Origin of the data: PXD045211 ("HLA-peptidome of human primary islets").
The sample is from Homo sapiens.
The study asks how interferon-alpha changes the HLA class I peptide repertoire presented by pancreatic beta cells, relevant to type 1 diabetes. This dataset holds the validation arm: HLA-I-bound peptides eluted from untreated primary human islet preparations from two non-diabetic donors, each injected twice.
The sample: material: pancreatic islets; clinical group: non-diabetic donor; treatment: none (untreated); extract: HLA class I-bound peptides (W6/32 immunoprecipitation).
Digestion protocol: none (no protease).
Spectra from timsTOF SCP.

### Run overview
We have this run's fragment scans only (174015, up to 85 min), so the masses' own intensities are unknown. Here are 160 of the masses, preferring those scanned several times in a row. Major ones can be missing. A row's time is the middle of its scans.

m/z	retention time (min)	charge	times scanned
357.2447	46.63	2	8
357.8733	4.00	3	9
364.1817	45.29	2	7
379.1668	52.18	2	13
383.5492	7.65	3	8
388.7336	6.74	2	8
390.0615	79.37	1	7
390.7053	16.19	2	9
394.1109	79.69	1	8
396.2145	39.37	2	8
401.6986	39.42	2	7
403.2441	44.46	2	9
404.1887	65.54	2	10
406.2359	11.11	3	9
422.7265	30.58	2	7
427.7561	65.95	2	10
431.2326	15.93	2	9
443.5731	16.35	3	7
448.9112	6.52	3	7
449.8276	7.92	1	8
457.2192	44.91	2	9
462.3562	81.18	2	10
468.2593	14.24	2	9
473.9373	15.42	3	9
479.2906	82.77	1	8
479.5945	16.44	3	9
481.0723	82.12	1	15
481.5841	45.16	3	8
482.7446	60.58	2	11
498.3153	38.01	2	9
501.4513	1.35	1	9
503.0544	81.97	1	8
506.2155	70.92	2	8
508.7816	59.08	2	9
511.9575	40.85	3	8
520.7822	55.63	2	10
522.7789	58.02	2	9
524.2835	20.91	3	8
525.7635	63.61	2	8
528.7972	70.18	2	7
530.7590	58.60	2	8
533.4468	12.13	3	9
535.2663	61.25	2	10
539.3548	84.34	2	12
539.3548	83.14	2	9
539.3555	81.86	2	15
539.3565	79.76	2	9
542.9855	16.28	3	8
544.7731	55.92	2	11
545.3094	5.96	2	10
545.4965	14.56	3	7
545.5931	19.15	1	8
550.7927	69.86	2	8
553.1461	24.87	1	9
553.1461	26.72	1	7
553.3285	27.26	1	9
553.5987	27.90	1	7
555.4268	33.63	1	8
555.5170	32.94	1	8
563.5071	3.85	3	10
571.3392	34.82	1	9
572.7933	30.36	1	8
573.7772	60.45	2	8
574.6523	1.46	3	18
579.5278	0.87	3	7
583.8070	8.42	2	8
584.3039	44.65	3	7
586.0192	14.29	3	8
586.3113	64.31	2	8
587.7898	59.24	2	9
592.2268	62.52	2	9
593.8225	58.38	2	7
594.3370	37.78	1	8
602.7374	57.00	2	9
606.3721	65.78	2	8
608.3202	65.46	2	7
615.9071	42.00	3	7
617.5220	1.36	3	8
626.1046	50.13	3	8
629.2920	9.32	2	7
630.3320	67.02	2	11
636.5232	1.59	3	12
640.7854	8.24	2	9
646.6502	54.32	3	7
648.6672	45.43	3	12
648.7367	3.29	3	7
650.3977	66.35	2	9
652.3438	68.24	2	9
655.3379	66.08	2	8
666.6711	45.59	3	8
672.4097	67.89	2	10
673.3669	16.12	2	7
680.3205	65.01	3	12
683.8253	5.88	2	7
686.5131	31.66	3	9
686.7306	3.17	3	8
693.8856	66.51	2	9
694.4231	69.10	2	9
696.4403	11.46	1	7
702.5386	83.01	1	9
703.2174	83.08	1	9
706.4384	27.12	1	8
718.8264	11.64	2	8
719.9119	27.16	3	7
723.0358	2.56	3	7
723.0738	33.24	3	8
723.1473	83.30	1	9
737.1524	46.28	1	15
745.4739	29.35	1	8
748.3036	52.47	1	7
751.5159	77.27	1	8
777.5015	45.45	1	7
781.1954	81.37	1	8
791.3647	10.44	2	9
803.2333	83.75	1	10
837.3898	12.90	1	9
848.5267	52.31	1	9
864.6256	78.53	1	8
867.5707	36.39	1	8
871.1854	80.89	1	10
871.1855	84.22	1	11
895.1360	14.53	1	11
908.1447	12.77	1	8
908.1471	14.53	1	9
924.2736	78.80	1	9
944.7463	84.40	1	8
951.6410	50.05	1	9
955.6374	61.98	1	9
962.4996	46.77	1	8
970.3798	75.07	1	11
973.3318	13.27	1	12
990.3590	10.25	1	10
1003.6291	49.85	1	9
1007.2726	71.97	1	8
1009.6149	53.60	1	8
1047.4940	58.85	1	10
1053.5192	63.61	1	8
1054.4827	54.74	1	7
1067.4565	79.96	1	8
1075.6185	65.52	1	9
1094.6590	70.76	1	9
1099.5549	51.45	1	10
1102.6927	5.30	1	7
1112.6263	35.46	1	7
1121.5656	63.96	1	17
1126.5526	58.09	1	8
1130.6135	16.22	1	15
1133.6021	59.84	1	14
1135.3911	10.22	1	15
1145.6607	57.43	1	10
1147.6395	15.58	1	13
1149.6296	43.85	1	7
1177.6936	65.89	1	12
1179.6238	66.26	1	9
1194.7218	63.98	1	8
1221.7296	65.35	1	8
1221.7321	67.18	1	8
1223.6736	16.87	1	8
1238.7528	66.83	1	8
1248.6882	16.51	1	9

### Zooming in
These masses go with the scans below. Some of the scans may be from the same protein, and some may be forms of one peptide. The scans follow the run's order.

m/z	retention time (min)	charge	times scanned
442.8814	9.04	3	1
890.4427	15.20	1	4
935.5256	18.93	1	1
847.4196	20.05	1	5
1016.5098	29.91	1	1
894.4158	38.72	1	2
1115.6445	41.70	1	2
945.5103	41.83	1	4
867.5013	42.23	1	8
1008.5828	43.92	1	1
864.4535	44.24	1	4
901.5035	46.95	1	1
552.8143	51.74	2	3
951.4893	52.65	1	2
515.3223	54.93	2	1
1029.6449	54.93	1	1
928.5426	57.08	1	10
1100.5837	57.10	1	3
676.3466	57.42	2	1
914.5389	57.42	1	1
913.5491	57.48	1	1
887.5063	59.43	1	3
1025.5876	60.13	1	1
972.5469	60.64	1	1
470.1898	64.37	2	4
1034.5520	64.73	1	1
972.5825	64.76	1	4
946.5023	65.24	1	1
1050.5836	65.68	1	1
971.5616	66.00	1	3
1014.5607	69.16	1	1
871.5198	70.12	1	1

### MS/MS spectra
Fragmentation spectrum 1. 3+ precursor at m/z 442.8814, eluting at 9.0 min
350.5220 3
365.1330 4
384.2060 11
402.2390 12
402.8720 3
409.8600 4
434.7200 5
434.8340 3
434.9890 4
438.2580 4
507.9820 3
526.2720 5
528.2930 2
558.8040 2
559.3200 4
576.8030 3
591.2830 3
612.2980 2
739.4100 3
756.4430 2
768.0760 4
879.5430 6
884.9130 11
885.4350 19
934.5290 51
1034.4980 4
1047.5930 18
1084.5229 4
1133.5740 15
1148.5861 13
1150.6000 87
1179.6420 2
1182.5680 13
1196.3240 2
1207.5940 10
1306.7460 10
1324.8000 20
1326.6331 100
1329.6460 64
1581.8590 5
Potential peptides: no reliable match

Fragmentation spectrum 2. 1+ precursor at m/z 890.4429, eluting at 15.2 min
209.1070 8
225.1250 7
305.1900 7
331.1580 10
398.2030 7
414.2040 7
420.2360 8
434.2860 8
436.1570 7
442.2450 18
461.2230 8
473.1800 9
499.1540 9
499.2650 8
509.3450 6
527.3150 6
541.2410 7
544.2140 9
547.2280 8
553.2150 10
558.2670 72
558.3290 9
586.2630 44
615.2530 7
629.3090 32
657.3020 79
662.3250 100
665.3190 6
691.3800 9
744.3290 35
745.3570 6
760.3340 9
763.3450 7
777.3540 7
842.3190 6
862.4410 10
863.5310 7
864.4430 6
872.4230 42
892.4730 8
Potential peptides: {"IDYGHASK": "near certain, 99%"}
From: Zinc finger protein 638 (ZNF638, Q14966)
Fragment matches: {"209.1070": "int HA", "305.1900": "y3", "442.2450": "y4", "473.1800": "int DYGH", "499.2650": "y5", "558.2670": "a5", "586.2630": "b5", "629.3090": "a6", "657.3020": "b6", "662.3250": "y6", "744.3290": "b7", "760.3340": "y7-17", "777.3540": "y7", "872.4230": "precursor-18"}

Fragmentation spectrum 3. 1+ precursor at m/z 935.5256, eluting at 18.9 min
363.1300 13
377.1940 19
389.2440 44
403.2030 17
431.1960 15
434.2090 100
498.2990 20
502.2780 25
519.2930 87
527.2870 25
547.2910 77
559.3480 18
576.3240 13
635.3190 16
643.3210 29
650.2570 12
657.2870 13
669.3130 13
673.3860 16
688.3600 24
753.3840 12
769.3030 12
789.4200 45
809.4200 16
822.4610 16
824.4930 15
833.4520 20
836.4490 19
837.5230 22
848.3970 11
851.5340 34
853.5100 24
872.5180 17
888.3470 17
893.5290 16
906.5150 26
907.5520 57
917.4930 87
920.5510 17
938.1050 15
Potential peptides: {"VYNGILEK": "near certain, 99%"}
From: Stromal interaction molecule 2 (STIM2, Q9P246)
Fragment matches: {"377.1940": "b3", "389.2440": "y3", "434.2090": "b4", "519.2930": "a5", "547.2910": "b5", "559.3480": "y5", "673.3860": "y6", "789.4200": "b7", "836.4490": "y7", "917.4930": "precursor-18"}

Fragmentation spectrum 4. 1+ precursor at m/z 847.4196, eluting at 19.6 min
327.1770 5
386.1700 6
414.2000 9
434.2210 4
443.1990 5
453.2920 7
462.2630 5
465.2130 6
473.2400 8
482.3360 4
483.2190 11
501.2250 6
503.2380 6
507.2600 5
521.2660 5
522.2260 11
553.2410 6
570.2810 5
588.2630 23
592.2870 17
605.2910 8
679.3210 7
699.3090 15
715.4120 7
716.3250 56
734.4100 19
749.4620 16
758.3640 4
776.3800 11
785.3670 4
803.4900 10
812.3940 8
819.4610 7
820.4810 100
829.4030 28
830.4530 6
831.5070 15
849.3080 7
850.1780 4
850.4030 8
Potential peptides: {"APSASSSQL": "near certain, 99%"}
From: Inactive tyrosine-protein kinase PRAG1 (PRAG1, Q86YV5)
Fragment matches: {"327.1770": "b4", "414.2000": "b5", "434.2210": "y4", "473.2400": "a6", "483.2190": "b6-18", "501.2250": "b6", "503.2380": "y5-18", "521.2660": "y5", "588.2630": "b7", "592.2870": "y6", "679.3210": "y7", "699.3090": "b8-17", "716.3250": "b8", "758.3640": "y8-18", "776.3800": "y8", "829.4030": "precursor-18"}

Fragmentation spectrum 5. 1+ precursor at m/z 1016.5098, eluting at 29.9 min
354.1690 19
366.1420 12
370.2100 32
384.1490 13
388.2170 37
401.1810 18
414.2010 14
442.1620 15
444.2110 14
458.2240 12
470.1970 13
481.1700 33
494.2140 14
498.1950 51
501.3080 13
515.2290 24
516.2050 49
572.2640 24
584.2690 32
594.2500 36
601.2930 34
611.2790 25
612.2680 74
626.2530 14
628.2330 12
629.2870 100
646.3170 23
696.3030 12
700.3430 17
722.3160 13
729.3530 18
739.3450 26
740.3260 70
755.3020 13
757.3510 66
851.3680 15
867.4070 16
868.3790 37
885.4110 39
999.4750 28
Potential peptides: {"GQNTDIQQI": "near certain, 98%"}
From: Homeobox protein TGIF1 (TGIF1, Q15583)
Fragment matches: {"370.2100": "y3-18", "384.1490": "b4-17", "388.2170": "y3", "401.1810": "b4", "444.2110": "int NTDI", "458.2240": "int TDIQ", "498.1950": "b5-18", "501.3080": "y4", "516.2050": "b5", "601.2930": "a6", "611.2790": "b6-18", "612.2680": "b6-17", "629.2870": "b6", "700.3430": "y6-17", "729.3530": "a7", "739.3450": "b7-18", "740.3260": "b7-17", "757.3510": "b7", "867.4070": "b8-18", "868.3790": "b8-17", "885.4110": "b8", "999.4750": "precursor-17"}

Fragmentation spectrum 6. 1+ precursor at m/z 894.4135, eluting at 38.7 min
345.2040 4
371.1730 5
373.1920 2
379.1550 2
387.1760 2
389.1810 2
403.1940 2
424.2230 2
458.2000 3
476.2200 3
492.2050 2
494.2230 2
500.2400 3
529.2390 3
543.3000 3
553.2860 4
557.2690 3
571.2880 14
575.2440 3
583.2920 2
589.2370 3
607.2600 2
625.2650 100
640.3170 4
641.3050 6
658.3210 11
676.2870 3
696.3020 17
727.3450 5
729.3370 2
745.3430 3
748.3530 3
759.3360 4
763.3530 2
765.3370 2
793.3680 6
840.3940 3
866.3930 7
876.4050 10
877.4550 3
Potential peptides: {"TPAPGFSSM": "near certain, 99%"}
From: Helicase MOV-10 (MOV10, Q9HCE1)
Fragment matches: {"373.1920": "int APGF", "389.1810": "int PGFS", "424.2230": "b5", "476.2200": "int PGFSS", "543.3000": "a6", "557.2690": "int PAPGFS", "571.2880": "b6", "607.2600": "y6-18", "625.2650": "y6", "658.3210": "b7", "696.3020": "y7", "727.3450": "b8-18"}

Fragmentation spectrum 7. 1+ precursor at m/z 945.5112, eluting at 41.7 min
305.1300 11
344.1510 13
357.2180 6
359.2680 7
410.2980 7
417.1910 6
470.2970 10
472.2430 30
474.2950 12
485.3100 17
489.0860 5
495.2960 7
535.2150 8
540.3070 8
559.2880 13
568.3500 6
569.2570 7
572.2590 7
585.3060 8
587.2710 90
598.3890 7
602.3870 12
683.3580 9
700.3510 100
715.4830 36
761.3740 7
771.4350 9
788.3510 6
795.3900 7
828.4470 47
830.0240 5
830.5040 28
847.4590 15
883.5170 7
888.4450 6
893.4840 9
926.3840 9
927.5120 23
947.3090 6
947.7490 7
Potential peptides: {"DDIKDLKV": "very likely, 90%"}
From: Helicase MOV-10 (MOV10, Q9HCE1)
Fragment matches: {"344.1510": "b3", "357.2180": "int DIK", "359.2680": "y3", "470.2970": "int IKDL", "472.2430": "b4", "474.2950": "y4", "485.3100": "int KDLK", "569.2570": "b5-18", "587.2710": "b5", "602.3870": "y5", "700.3510": "b6", "715.4830": "y6", "828.4470": "b7", "830.5040": "y7", "927.5120": "precursor-18"}

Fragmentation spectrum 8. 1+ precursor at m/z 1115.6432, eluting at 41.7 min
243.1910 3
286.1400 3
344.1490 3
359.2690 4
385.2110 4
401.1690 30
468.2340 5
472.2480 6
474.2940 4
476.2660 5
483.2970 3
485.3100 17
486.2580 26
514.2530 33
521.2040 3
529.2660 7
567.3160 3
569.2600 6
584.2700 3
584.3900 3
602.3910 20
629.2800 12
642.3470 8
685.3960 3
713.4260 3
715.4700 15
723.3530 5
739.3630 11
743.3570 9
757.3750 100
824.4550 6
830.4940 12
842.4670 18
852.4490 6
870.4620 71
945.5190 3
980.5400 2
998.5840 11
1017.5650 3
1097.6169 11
Against scan 7, the neutral mass is about 170.13 Da heavier. The peaks in common include scan 7's y3, y4, y5, y6 and y7.
Potential peptides: {"GLDDIKDLKV": "near certain, 99%"}
From: Helicase MOV-10 (MOV10, Q9HCE1)
Fragment matches: {"286.1400": "b3", "344.1490": "int LDD", "359.2690": "y3", "401.1690": "b4", "472.2480": "int DDIK", "474.2940": "y4", "485.3100": "int KDLK", "486.2580": "a5", "514.2530": "b5", "602.3910": "y5", "642.3470": "b6", "715.4700": "y6", "739.3630": "b7-18", "757.3750": "b7", "830.4940": "y7", "842.4670": "a8", "852.4490": "b8-18", "870.4620": "b8", "945.5190": "y8", "980.5400": "b9-18", "1097.6169": "precursor-18"}

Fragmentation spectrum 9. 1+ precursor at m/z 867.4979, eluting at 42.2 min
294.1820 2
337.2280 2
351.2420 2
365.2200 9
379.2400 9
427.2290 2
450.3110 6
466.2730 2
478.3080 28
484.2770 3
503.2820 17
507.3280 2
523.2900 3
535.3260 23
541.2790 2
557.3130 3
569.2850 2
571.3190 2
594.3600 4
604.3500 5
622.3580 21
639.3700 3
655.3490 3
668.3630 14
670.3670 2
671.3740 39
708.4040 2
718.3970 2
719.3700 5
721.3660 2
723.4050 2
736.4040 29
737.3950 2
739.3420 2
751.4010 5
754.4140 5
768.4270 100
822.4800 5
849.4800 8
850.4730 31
Potential peptides: {"VPPALGSNL": "near certain, 99%"}
From: E3 ubiquitin-protein ligase MARCHF7 (MARCHF7, Q9H992)
Fragment matches: {"294.1820": "b3", "337.2280": "a4", "365.2200": "b4", "379.2400": "int PPAL", "450.3110": "a5", "478.3080": "b5", "503.2820": "y5", "507.3280": "a6", "523.2900": "int PPALGS", "535.3260": "b6", "594.3600": "a7", "604.3500": "b7-18", "622.3580": "b7", "671.3740": "y7", "708.4040": "a8", "718.3970": "b8-18", "719.3700": "b8-17", "736.4040": "b8", "737.3950": "b8+i", "751.4010": "y8-17", "768.4270": "y8", "849.4800": "precursor-18", "850.4730": "precursor-17"}

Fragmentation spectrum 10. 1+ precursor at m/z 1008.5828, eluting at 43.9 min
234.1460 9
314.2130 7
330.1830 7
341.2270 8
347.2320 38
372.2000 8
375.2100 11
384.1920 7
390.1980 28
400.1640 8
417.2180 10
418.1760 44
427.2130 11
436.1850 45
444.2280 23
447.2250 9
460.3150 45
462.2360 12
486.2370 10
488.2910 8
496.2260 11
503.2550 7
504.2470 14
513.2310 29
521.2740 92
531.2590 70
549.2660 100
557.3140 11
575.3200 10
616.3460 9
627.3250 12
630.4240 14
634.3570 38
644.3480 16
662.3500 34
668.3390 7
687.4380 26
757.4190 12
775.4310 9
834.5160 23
Potential peptides: {"SSFGGLILSK": "near certain, 99%"}
From: Solute carrier family 41 member 3 (SLC41A3, Q96GZ6)
Fragment matches: {"234.1460": "y2", "314.2130": "int ILS", "347.2320": "y3", "375.2100": "int FGGL", "418.1760": "b5-18", "436.1850": "b5", "460.3150": "y4", "521.2740": "a6", "531.2590": "b6-18", "549.2660": "b6", "630.4240": "y6", "634.3570": "a7", "644.3480": "b7-18", "662.3500": "b7", "687.4380": "y7", "757.4190": "b8-18", "775.4310": "b8", "834.5160": "y8"}

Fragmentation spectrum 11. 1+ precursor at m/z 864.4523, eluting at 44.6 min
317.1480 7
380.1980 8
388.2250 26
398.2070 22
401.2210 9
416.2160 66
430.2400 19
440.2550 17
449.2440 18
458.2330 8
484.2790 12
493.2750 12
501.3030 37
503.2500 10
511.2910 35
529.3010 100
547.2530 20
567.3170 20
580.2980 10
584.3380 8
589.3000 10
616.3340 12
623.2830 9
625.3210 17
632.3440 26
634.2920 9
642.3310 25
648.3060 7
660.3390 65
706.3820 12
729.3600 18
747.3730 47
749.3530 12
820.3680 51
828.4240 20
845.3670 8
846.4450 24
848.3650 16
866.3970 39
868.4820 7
Potential peptides: {"ASTGVIMSV": "near certain, 98%"}
From: Short-chain specific acyl-CoA dehydrogenase, mitochondrial (ACADS, P16219)
Fragment matches: {"317.1480": "b4", "388.2250": "a5", "398.2070": "b5-18", "401.2210": "int GVIM", "416.2160": "b5", "449.2440": "y4", "501.3030": "a6", "511.2910": "b6-18", "529.3010": "b6", "632.3440": "a7", "642.3310": "b7-18", "660.3390": "b7", "706.3820": "y7", "729.3600": "b8-18", "747.3730": "b8", "846.4450": "precursor-18"}

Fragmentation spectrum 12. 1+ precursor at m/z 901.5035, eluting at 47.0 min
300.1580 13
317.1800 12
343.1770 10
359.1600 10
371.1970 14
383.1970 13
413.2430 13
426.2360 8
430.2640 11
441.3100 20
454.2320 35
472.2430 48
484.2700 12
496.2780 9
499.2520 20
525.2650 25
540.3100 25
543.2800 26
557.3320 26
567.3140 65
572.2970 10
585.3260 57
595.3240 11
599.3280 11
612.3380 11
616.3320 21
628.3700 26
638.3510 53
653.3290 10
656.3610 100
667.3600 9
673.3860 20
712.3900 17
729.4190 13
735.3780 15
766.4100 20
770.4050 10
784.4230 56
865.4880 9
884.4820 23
Potential peptides: {"ATIGELAQV": "likely, 70%", "LTADALANL": "long shot, 10%", "VEKDLANI": "long shot, 5%"}
More than one sequence is compatible with the scan.
Fragment matches, taking the likeliest candidate: {"300.1580": "int IGE", "317.1800": "y3", "371.1970": "int GELA", "413.2430": "y4-17", "430.2640": "y4", "454.2320": "b5-18", "472.2430": "b5", "557.3320": "a6", "567.3140": "b6-18", "585.3260": "b6", "616.3320": "y6", "628.3700": "a7", "638.3510": "b7-18", "656.3610": "b7", "712.3900": "y7-17", "729.4190": "y7", "766.4100": "b8-18", "784.4230": "b8", "884.4820": "precursor-17"}

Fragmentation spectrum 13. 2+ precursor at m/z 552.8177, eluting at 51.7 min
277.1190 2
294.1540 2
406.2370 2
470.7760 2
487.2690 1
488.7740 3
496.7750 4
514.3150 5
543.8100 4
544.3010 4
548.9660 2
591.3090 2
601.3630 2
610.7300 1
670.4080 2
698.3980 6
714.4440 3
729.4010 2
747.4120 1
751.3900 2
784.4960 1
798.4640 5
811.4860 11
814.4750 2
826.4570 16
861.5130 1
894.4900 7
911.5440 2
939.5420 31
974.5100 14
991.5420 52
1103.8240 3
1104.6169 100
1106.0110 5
Potential peptides: {"IPFRPSIQF": "near certain, 99%"}
From: RNA polymerase II elongation factor ELL2 (ELL2, O00472)
Fragment matches: {"277.1190": "y2-17", "294.1540": "y2", "406.2370": "b7^2", "487.2690": "y8-18^2", "514.3150": "b4", "543.8100": "precursor-18^2", "544.3010": "precursor-17^2", "591.3090": "y5", "670.4080": "a6", "698.3980": "b6", "729.4010": "y6-18", "747.4120": "y6", "811.4860": "b7", "894.4900": "y7", "911.5440": "a8", "939.5420": "b8", "974.5100": "y8-17", "991.5420": "y8", "1104.6169": "precursor"}

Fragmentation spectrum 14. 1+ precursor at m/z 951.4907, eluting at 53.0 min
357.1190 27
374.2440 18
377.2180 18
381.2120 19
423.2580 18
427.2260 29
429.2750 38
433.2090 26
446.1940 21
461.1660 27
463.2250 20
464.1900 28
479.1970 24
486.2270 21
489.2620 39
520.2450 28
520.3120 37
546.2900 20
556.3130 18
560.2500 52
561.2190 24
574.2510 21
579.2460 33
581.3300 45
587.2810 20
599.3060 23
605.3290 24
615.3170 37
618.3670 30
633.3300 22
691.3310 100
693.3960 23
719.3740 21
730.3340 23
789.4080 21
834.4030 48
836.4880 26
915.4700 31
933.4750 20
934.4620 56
Potential peptides: {"FLLDGSNSV": "near certain, 99%"}
From: von Willebrand factor A domain-containing protein 2 (VWA2, Q5GFL6)
Fragment matches: {"374.2440": "b3", "446.1940": "y5-17", "463.2250": "y5", "489.2620": "b4", "546.2900": "b5", "560.2500": "y6-18", "561.2190": "y6-17", "605.3290": "a6", "615.3170": "b6-18", "633.3300": "b6", "691.3310": "y7", "730.3340": "b7-17", "834.4030": "b8", "933.4750": "precursor-18", "934.4620": "precursor-17"}

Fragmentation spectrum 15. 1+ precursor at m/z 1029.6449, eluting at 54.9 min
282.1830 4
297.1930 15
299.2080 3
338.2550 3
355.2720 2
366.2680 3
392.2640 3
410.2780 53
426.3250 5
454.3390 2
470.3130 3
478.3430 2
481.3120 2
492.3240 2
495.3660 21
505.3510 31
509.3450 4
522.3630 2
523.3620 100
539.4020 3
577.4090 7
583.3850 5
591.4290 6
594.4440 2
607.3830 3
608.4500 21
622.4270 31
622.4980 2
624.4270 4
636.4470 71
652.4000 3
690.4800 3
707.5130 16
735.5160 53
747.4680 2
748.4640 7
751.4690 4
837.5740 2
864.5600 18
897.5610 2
Potential peptides: {"LPAKILVEF": "near certain, 99%"}
From: Outer kinetochore KNL1 complex subunit ZWINT (ZWINT, O95229)
Fragment matches: {"282.1830": "b3", "297.1930": "int PAK", "355.2720": "int KIL", "392.2640": "b4-18", "410.2780": "b4", "454.3390": "int KILV", "495.3660": "a5", "505.3510": "b5-18", "523.3620": "b5", "608.4500": "a6", "622.4270": "int PAKILV", "636.4470": "b6", "707.5130": "a7", "735.5160": "b7", "748.4640": "y6", "864.5600": "b8"}

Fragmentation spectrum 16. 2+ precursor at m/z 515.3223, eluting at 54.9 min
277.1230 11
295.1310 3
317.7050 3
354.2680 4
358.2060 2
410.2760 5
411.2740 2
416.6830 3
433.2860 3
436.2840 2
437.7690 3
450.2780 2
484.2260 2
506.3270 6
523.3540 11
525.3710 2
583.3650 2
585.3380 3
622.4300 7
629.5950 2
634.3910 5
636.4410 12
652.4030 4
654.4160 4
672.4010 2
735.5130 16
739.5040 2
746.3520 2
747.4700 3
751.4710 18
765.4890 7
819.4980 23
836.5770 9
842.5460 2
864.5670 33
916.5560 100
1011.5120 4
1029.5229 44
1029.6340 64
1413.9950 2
The same neutral mass as scan 15, in a different charge state and at about the same time. The peaks in common include scan 15's b4, b5, b6, b7 and b8.
Potential peptides: {"LPAKILVEF": "near certain, 99%"}
From: Outer kinetochore KNL1 complex subunit ZWINT (ZWINT, O95229)
Fragment matches: {"277.1230": "y2-18", "295.1310": "y2", "410.2760": "b4", "411.2740": "b4+i", "450.2780": "y8-17^2", "506.3270": "precursor-18^2", "523.3540": "b5", "622.4300": "int PAKILV", "636.4410": "b6", "735.5130": "b7", "819.4980": "y7", "864.5670": "b8", "916.5560": "y8", "1029.6340": "precursor"}

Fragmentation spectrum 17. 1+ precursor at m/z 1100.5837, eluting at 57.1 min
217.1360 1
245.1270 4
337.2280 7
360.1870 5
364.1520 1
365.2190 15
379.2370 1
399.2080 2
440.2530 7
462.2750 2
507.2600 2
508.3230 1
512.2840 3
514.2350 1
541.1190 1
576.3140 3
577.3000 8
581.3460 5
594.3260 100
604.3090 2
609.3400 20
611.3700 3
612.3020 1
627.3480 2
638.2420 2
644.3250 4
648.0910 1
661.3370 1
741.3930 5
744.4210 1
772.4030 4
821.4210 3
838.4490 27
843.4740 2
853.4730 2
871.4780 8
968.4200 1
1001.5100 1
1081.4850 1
Potential peptides: {"VYPFPGPIPN": "near certain, 99%"}
From: Beta-casein (CSN2, P02666, Bos taurus), a common contaminant
Fragment matches: {"217.1360": "int PF-28", "245.1270": "int PF", "360.1870": "b3", "365.2190": "int PGPI", "399.2080": "int PFPG", "440.2530": "y4", "462.2750": "int PGPIP", "507.2600": "b4", "576.3140": "a5", "577.3000": "y6-17", "594.3260": "y6", "604.3090": "b5", "609.3400": "int PFPGPI", "661.3370": "b6", "741.3930": "y7", "821.4210": "y8-17", "838.4490": "y8", "843.4740": "a8", "853.4730": "b8-18", "871.4780": "b8", "1001.5100": "y9"}

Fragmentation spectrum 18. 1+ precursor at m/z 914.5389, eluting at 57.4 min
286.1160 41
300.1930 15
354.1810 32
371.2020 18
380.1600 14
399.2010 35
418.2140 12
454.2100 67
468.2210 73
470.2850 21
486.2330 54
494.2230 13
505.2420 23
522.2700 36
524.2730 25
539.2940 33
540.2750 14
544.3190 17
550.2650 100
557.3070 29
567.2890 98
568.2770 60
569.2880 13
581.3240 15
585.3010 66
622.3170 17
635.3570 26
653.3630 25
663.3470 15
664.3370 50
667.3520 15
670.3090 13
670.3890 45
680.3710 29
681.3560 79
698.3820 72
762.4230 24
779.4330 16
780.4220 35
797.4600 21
Potential peptides: {"NNGISVLVV": "near certain, 99%"}
From: von Willebrand factor A domain-containing protein 2 (VWA2, Q5GFL6)
Fragment matches: {"286.1160": "b3", "300.1930": "int ISV", "371.2020": "a4", "399.2010": "b4", "468.2210": "b5-18", "486.2330": "b5", "557.3070": "a6", "567.2890": "b6-18", "568.2770": "b6-17", "569.2880": "b6-17+i", "585.3010": "b6", "670.3890": "a7", "680.3710": "b7-18", "681.3560": "b7-17", "698.3820": "b7", "780.4220": "b8-17", "797.4600": "b8"}

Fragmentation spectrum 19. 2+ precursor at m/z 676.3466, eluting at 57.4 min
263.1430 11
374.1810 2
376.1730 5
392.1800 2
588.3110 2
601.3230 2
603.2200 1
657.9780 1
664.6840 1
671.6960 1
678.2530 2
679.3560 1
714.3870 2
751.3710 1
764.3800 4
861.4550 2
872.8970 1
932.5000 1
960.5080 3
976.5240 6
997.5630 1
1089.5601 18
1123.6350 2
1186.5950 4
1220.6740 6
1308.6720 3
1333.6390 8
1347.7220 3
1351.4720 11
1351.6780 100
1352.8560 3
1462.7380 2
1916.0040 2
Potential peptides: {"MPFPKYPVEPF": "near certain, 99%"}
From: Beta-casein (CSN2, P02666, Bos taurus), a common contaminant
Fragment matches: {"263.1430": "y2", "374.1810": "y3-18", "376.1730": "b3", "392.1800": "y3", "588.3110": "y5", "601.3230": "b5", "714.3870": "int PKYPVE", "751.3710": "y6", "764.3800": "b6", "861.4550": "b7", "960.5080": "b8", "976.5240": "y8", "1089.5601": "b9", "1186.5950": "b10", "1220.6740": "y10", "1351.6780": "precursor"}

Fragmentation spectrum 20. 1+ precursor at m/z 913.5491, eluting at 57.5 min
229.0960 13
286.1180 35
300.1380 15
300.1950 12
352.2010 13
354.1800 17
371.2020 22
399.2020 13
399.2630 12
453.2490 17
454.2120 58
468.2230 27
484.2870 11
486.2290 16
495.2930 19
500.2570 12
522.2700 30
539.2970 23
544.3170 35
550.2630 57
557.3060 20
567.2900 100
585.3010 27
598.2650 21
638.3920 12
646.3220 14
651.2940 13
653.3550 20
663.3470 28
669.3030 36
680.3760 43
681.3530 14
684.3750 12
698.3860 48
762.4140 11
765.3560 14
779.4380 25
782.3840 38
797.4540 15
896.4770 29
Relative to scan 18, this peptide measures about 0.99 Da lighter. Shared peaks include scan 18's b3, b4, b5, b6, b7 and b8.
Potential peptides: {"NNGISVLVV-(-0.98)": "near certain, 99%"}
From: von Willebrand factor A domain-containing protein 2 (VWA2, Q5GFL6)
Fragment matches: {"229.0960": "b2", "286.1180": "b3", "300.1950": "int ISV", "371.2020": "a4", "399.2020": "b4", "399.2630": "int SVLV", "468.2230": "b5-18", "486.2290": "b5", "557.3060": "a6", "567.2900": "b6-18", "585.3010": "b6", "680.3760": "b7-18", "681.3530": "b7-17", "698.3860": "b7", "779.4380": "b8-18", "797.4540": "b8"}

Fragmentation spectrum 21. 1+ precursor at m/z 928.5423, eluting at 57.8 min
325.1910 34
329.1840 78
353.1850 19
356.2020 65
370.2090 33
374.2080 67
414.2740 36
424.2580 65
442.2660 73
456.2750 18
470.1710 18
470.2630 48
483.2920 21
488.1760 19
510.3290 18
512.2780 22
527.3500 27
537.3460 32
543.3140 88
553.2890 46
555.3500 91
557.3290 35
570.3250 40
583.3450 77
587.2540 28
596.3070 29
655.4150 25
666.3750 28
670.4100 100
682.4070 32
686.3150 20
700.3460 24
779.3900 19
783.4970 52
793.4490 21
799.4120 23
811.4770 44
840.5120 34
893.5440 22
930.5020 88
Potential peptides: {"SLGAILQQV": "near certain, 99%"}
From: RNA polymerase II elongation factor ELL2 (ELL2, O00472)
Fragment matches: {"329.1840": "b4", "370.2090": "int LQQ", "374.2080": "y3", "414.2740": "a5", "424.2580": "b5-18", "442.2660": "b5", "470.2630": "y4-17", "483.2920": "int ILQQ", "537.3460": "b6-18", "555.3500": "b6", "583.3450": "y5-17", "666.3750": "b7-17", "793.4490": "b8-18", "811.4770": "b8"}

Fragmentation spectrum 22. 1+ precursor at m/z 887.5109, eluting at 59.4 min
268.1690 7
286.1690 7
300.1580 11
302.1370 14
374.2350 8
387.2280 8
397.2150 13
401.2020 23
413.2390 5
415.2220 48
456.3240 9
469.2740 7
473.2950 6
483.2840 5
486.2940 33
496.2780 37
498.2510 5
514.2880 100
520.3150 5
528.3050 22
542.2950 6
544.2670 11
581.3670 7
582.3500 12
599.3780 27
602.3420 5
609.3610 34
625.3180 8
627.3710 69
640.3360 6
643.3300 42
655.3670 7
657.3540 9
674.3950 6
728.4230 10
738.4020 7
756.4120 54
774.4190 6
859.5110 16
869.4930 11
Potential peptides: {"LTAEVLEL": "near certain, 99%"}
From: Histone H2A.Z (H2AZ1, P0C0S5) (or a close relative)
Fragment matches: {"286.1690": "b3", "300.1580": "int AEV", "302.1370": "int TAE", "374.2350": "y3", "387.2280": "a4", "397.2150": "b4-18", "401.2020": "int TAEV", "413.2390": "int AEVL", "415.2220": "b4", "473.2950": "y4", "486.2940": "a5", "496.2780": "b5-18", "514.2880": "b5", "599.3780": "a6", "602.3420": "y5", "609.3610": "b6-18", "627.3710": "b6", "655.3670": "y6-18", "728.4230": "a7", "738.4020": "b7-18", "756.4120": "b7", "774.4190": "y7", "869.4930": "precursor-18"}

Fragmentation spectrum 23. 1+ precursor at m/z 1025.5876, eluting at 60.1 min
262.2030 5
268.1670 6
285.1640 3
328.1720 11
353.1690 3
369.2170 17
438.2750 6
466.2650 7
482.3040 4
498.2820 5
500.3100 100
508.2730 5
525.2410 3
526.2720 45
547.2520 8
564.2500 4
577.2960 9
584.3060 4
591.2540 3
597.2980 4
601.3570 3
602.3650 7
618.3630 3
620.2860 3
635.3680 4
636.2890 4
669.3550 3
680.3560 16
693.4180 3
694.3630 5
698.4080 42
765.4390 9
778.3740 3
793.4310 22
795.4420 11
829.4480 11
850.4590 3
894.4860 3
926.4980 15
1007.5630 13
Potential peptides: {"VPMPTPGLTL": "near certain, 99%"}
From: Short-chain specific acyl-CoA dehydrogenase, mitochondrial (ACADS, P16219)
Fragment matches: {"268.1670": "int PGL", "328.1720": "b3", "369.2170": "int TPGL", "466.2650": "int PTPGL", "482.3040": "y5-18", "498.2820": "a5", "500.3100": "y5", "508.2730": "b5-18", "526.2720": "b5", "601.3570": "y6", "680.3560": "b7", "698.4080": "y7", "765.4390": "a8", "793.4310": "b8", "829.4480": "y8", "894.4860": "b9", "926.4980": "y9", "1007.5630": "precursor-18"}

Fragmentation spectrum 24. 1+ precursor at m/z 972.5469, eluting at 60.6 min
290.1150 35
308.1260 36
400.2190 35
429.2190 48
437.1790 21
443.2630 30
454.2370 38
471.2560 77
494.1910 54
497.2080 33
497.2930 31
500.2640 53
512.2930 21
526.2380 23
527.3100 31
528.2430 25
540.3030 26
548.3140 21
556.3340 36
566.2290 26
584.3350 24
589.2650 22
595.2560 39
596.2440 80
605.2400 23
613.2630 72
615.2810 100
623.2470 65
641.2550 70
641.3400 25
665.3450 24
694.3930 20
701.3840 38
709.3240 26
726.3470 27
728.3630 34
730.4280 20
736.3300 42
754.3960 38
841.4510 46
Potential peptides: {"SLAQALQEL": "very likely, 95%"}
From: Syntaxin-16 (STX16, O14662)
Fragment matches: {"400.2190": "b4", "443.2630": "a5", "471.2560": "b5", "584.3350": "b6", "694.3930": "b7-18", "701.3840": "y6", "841.4510": "b8"}

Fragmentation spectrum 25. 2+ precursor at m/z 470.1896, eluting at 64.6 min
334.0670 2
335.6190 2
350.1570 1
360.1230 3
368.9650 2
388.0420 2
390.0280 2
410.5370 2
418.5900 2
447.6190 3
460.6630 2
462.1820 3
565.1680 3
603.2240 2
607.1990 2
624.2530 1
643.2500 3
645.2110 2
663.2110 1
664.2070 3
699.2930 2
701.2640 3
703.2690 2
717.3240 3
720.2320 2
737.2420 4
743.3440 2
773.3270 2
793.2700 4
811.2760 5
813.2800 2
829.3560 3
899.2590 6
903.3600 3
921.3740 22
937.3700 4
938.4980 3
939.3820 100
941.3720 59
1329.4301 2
Potential peptides: not identified

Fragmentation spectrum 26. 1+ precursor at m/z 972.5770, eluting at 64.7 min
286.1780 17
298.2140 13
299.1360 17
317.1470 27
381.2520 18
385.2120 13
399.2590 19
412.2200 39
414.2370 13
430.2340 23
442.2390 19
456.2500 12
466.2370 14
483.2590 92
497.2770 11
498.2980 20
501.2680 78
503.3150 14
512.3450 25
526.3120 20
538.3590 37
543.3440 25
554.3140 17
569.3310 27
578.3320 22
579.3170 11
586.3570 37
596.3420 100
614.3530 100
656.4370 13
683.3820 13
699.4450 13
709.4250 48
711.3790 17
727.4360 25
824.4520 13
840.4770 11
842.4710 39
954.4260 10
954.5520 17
Potential peptides: {"SQTIALLNI": "near certain, 99%"}
From: Splicing factor U2AF 35 kDa subunit (U2AF1, Q01081)
Fragment matches: {"286.1780": "int TIA", "298.2140": "int IAL", "317.1470": "b3", "399.2590": "int TIAL", "412.2200": "b4-18", "414.2370": "int QTIA", "430.2340": "b4", "483.2590": "b5-18", "501.2680": "b5", "586.3570": "a6", "596.3420": "b6-18", "614.3530": "b6", "656.4370": "y6", "699.4450": "a7", "709.4250": "b7-18", "727.4360": "b7", "824.4520": "b8-17"}

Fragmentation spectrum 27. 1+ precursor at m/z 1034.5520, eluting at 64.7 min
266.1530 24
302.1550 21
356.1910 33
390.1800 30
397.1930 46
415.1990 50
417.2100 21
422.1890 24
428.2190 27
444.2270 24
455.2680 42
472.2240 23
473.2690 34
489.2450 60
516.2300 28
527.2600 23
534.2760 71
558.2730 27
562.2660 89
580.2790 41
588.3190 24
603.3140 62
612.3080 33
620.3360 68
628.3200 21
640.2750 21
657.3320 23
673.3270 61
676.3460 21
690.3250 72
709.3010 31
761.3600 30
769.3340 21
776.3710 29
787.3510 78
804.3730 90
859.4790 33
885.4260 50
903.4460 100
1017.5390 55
Potential peptides: {"MPSVFQNVL": "near certain, 99%"}
From: Zinc finger protein 217 (ZNF217, O75362)
Fragment matches: {"390.1800": "int FQN", "397.1930": "b4-18", "415.1990": "b4", "473.2690": "y4", "489.2450": "int VFQN", "534.2760": "a5", "562.2660": "b5", "603.3140": "y5-17", "620.3360": "y5", "673.3270": "int PSVFQN", "690.3250": "b6", "776.3710": "a7", "804.3730": "b7", "885.4260": "b8-18"}

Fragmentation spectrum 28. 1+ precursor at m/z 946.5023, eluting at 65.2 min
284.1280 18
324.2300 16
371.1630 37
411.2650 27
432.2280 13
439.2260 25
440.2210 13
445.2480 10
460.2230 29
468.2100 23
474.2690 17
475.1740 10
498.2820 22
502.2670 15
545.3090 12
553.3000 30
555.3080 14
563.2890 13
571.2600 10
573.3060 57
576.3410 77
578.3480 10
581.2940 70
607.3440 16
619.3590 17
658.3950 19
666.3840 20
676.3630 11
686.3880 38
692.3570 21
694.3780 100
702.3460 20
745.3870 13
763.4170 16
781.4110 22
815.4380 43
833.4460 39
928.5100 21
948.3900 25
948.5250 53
Potential peptides: {"SPADPLLSF": "near certain, 99%"}
From: Cdc42 effector protein 5 (CDC42EP5, Q6NZY7)
Fragment matches: {"284.1280": "int PAD", "324.2300": "int PLL", "411.2650": "int PLLS", "440.2210": "a5", "468.2100": "b5", "553.3000": "a6", "563.2890": "b6-18", "576.3410": "y5", "581.2940": "b6", "607.3440": "int PADPLL", "666.3840": "a7", "676.3630": "b7-18", "694.3780": "b7", "781.4110": "b8"}

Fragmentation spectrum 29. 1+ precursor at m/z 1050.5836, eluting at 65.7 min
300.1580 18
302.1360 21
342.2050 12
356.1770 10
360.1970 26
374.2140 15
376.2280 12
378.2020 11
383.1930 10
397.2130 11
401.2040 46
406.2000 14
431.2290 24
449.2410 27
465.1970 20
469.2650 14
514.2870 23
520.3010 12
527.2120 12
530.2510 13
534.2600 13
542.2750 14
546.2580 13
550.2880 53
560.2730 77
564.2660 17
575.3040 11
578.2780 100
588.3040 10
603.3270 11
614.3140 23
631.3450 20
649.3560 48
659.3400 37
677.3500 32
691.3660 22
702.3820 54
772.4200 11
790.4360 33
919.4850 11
Against scan 22, the neutral mass is about 163.07 Da heavier. Moved by the same mass: scan 22's b3 to 449.2410 (b4 here), b5 to 677.3500 (b6 here), b6 to 790.4360 (b7 here), b7 to 919.4850 (b8 here).
Potential peptides: {"YLTAEVLEL": "near certain, 99%"}
From: Histone H2A.Z (H2AZ1, P0C0S5) (or a close relative)
Fragment matches: {"300.1580": "int AEV", "302.1360": "int TAE", "342.2050": "int EVL", "378.2020": "b3", "401.2040": "int TAEV", "431.2290": "b4-18", "449.2410": "b4", "550.2880": "a5", "560.2730": "b5-18", "578.2780": "b5", "649.3560": "a6", "659.3400": "b6-18", "677.3500": "b6", "772.4200": "b7-18", "790.4360": "b7", "919.4850": "b8"}

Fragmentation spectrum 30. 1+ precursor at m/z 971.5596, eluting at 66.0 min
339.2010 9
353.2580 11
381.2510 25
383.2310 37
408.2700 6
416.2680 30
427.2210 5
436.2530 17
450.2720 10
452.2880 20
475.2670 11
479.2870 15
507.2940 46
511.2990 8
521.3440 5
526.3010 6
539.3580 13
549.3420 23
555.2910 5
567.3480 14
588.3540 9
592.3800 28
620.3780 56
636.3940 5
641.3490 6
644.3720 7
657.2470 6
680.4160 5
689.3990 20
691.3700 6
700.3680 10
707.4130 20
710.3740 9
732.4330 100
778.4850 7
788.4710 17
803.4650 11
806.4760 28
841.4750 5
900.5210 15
Potential peptides: {"APAPGLISVF": "near certain, 99%"}
From: 6-phosphogluconolactonase (PGLS, O95336)
Fragment matches: {"339.2010": "int APGL", "381.2510": "int PGLI", "436.2530": "int PAPGL", "507.2940": "b6", "549.3420": "int PAPGLI", "567.3480": "int PGLISV", "592.3800": "a7", "620.3780": "b7", "689.3990": "b8-18", "707.4130": "b8", "732.4330": "y7", "778.4850": "a9", "788.4710": "b9-18", "803.4650": "y8", "806.4760": "b9", "900.5210": "y9"}

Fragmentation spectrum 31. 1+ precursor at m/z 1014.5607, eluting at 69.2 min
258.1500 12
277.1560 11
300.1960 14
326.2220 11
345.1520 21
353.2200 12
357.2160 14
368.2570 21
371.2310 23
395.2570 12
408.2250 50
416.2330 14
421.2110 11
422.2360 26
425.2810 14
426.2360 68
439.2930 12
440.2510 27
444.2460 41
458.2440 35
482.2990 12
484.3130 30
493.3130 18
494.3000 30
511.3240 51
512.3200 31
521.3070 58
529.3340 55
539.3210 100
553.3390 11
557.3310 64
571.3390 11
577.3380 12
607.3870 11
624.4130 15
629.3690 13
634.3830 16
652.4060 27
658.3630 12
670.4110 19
Potential peptides: {"SVLGSLLYY": "near certain, 99%"}
From: Small integral membrane protein 26 (SMIM26, A0A096LP01)
Fragment matches: {"258.1500": "int LGS", "300.1960": "b3", "345.1520": "y2", "357.2160": "b4", "371.2310": "int LGSL", "426.2360": "b5-18", "444.2460": "b5", "458.2440": "y3", "529.3340": "a6", "539.3210": "b6-18", "557.3310": "b6", "571.3390": "y4", "652.4060": "b7-18", "658.3630": "y5", "670.4110": "b7"}

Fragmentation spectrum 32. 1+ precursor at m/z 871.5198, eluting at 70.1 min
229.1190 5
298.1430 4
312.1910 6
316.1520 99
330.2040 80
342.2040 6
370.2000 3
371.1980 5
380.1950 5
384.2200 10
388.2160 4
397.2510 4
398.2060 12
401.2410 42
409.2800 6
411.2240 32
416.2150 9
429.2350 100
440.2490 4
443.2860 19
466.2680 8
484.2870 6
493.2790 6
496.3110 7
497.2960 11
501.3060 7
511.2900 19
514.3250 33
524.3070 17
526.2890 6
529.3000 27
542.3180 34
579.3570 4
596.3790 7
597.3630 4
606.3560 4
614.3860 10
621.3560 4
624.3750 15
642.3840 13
Potential peptides: {"VESLLPIT": "likely, 75%", "SLDLLPTL": "long shot, 10%"}
More than one sequence is compatible with the scan.
Fragment matches, taking the likeliest candidate: {"229.1190": "b2", "312.1910": "y3-18", "316.1520": "b3", "330.2040": "y3", "401.2410": "a4", "411.2240": "b4-18", "429.2350": "b4", "443.2860": "y4", "514.3250": "a5", "524.3070": "b5-18", "542.3180": "b5", "621.3560": "b6-18"}

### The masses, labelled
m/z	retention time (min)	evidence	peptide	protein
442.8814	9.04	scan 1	no label	-
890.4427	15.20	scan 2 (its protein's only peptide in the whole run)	IDYGHASK	ZNF638 (rests on one peptide)
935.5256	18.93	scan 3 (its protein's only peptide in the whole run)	VYNGILEK	STIM2 (rests on one peptide)
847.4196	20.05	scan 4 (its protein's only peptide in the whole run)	APSASSSQL	PRAG1 (rests on one peptide)
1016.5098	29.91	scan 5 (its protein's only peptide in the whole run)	GQNTDIQQI	TGIF1 (rests on one peptide)
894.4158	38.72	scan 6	TPAPGFSSM	MOV10
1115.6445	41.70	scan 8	GLDDIKDLKV	MOV10
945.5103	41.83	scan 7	DDIKDLKV	MOV10
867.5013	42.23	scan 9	VPPALGSNL	MARCHF7
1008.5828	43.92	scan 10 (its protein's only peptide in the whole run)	SSFGGLILSK	SLC41A3 (rests on one peptide)
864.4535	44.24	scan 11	ASTGVIMSV	ACADS
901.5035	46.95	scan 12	ATIGELAQV (uncertain)	-
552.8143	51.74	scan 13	IPFRPSIQF	ELL2
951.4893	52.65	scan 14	FLLDGSNSV	VWA2
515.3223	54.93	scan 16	LPAKILVEF	ZWINT
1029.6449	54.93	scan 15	LPAKILVEF	ZWINT
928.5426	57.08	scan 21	SLGAILQQV	ELL2
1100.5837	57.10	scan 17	VYPFPGPIPN	CSN2 of Bos taurus, a contaminant
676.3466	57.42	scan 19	MPFPKYPVEPF	CSN2 of Bos taurus, a contaminant
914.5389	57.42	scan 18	NNGISVLVV	VWA2
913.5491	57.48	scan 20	NNGISVLVV-(-0.98)	VWA2
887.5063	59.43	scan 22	LTAEVLEL	H2AZ1 (or a close relative)
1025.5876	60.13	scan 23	VPMPTPGLTL	ACADS
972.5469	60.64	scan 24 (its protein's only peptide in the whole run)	SLAQALQEL	STX16 (rests on one peptide)
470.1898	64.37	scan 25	no label	-
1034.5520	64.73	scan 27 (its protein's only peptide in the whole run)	MPSVFQNVL	ZNF217 (rests on one peptide)
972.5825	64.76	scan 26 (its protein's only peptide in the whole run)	SQTIALLNI	U2AF1 (rests on one peptide)
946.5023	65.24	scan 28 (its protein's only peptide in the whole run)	SPADPLLSF	CDC42EP5 (rests on one peptide)
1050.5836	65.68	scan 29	YLTAEVLEL	H2AZ1 (or a close relative)
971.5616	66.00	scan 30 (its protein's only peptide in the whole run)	APAPGLISVF	PGLS (rests on one peptide)
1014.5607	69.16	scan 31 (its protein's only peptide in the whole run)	SVLGSLLYY	SMIM26 (rests on one peptide)
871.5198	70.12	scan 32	VESLLPIT (uncertain)	-

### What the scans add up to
- Scans 6, 7 and 8: 3 peptides of Helicase MOV-10 (MOV10, Q9HCE1). These scans cover residues 49-57 and 853-862 of its 1003 residues.
- Scans 11 and 23: 2 peptides of Short-chain specific acyl-CoA dehydrogenase, mitochondrial (ACADS, P16219). These scans cover residues 110-118 and 215-224 of its 412 residues.
- Scans 13 and 21: 2 peptides of RNA polymerase II elongation factor ELL2 (ELL2, O00472). These scans cover residues 52-60 and 240-248 of its 640 residues.
- Scans 14, 18 and 20: 2 peptides of von Willebrand factor A domain-containing protein 2 (VWA2, Q5GFL6). These scans cover residues 54-62 and 657-665 of its 755 residues.
- Scans 17 and 19: 2 peptides of Beta-casein (CSN2, P02666, Bos taurus), a common contaminant. These scans cover residues 74-83 and 124-134 of its 224 residues.
- Scans 22 and 29: 2 peptides of Histone H2A.Z (H2AZ1, P0C0S5). These scans cover residues 61-69 of its 128 residues. Each could also come from a close relative.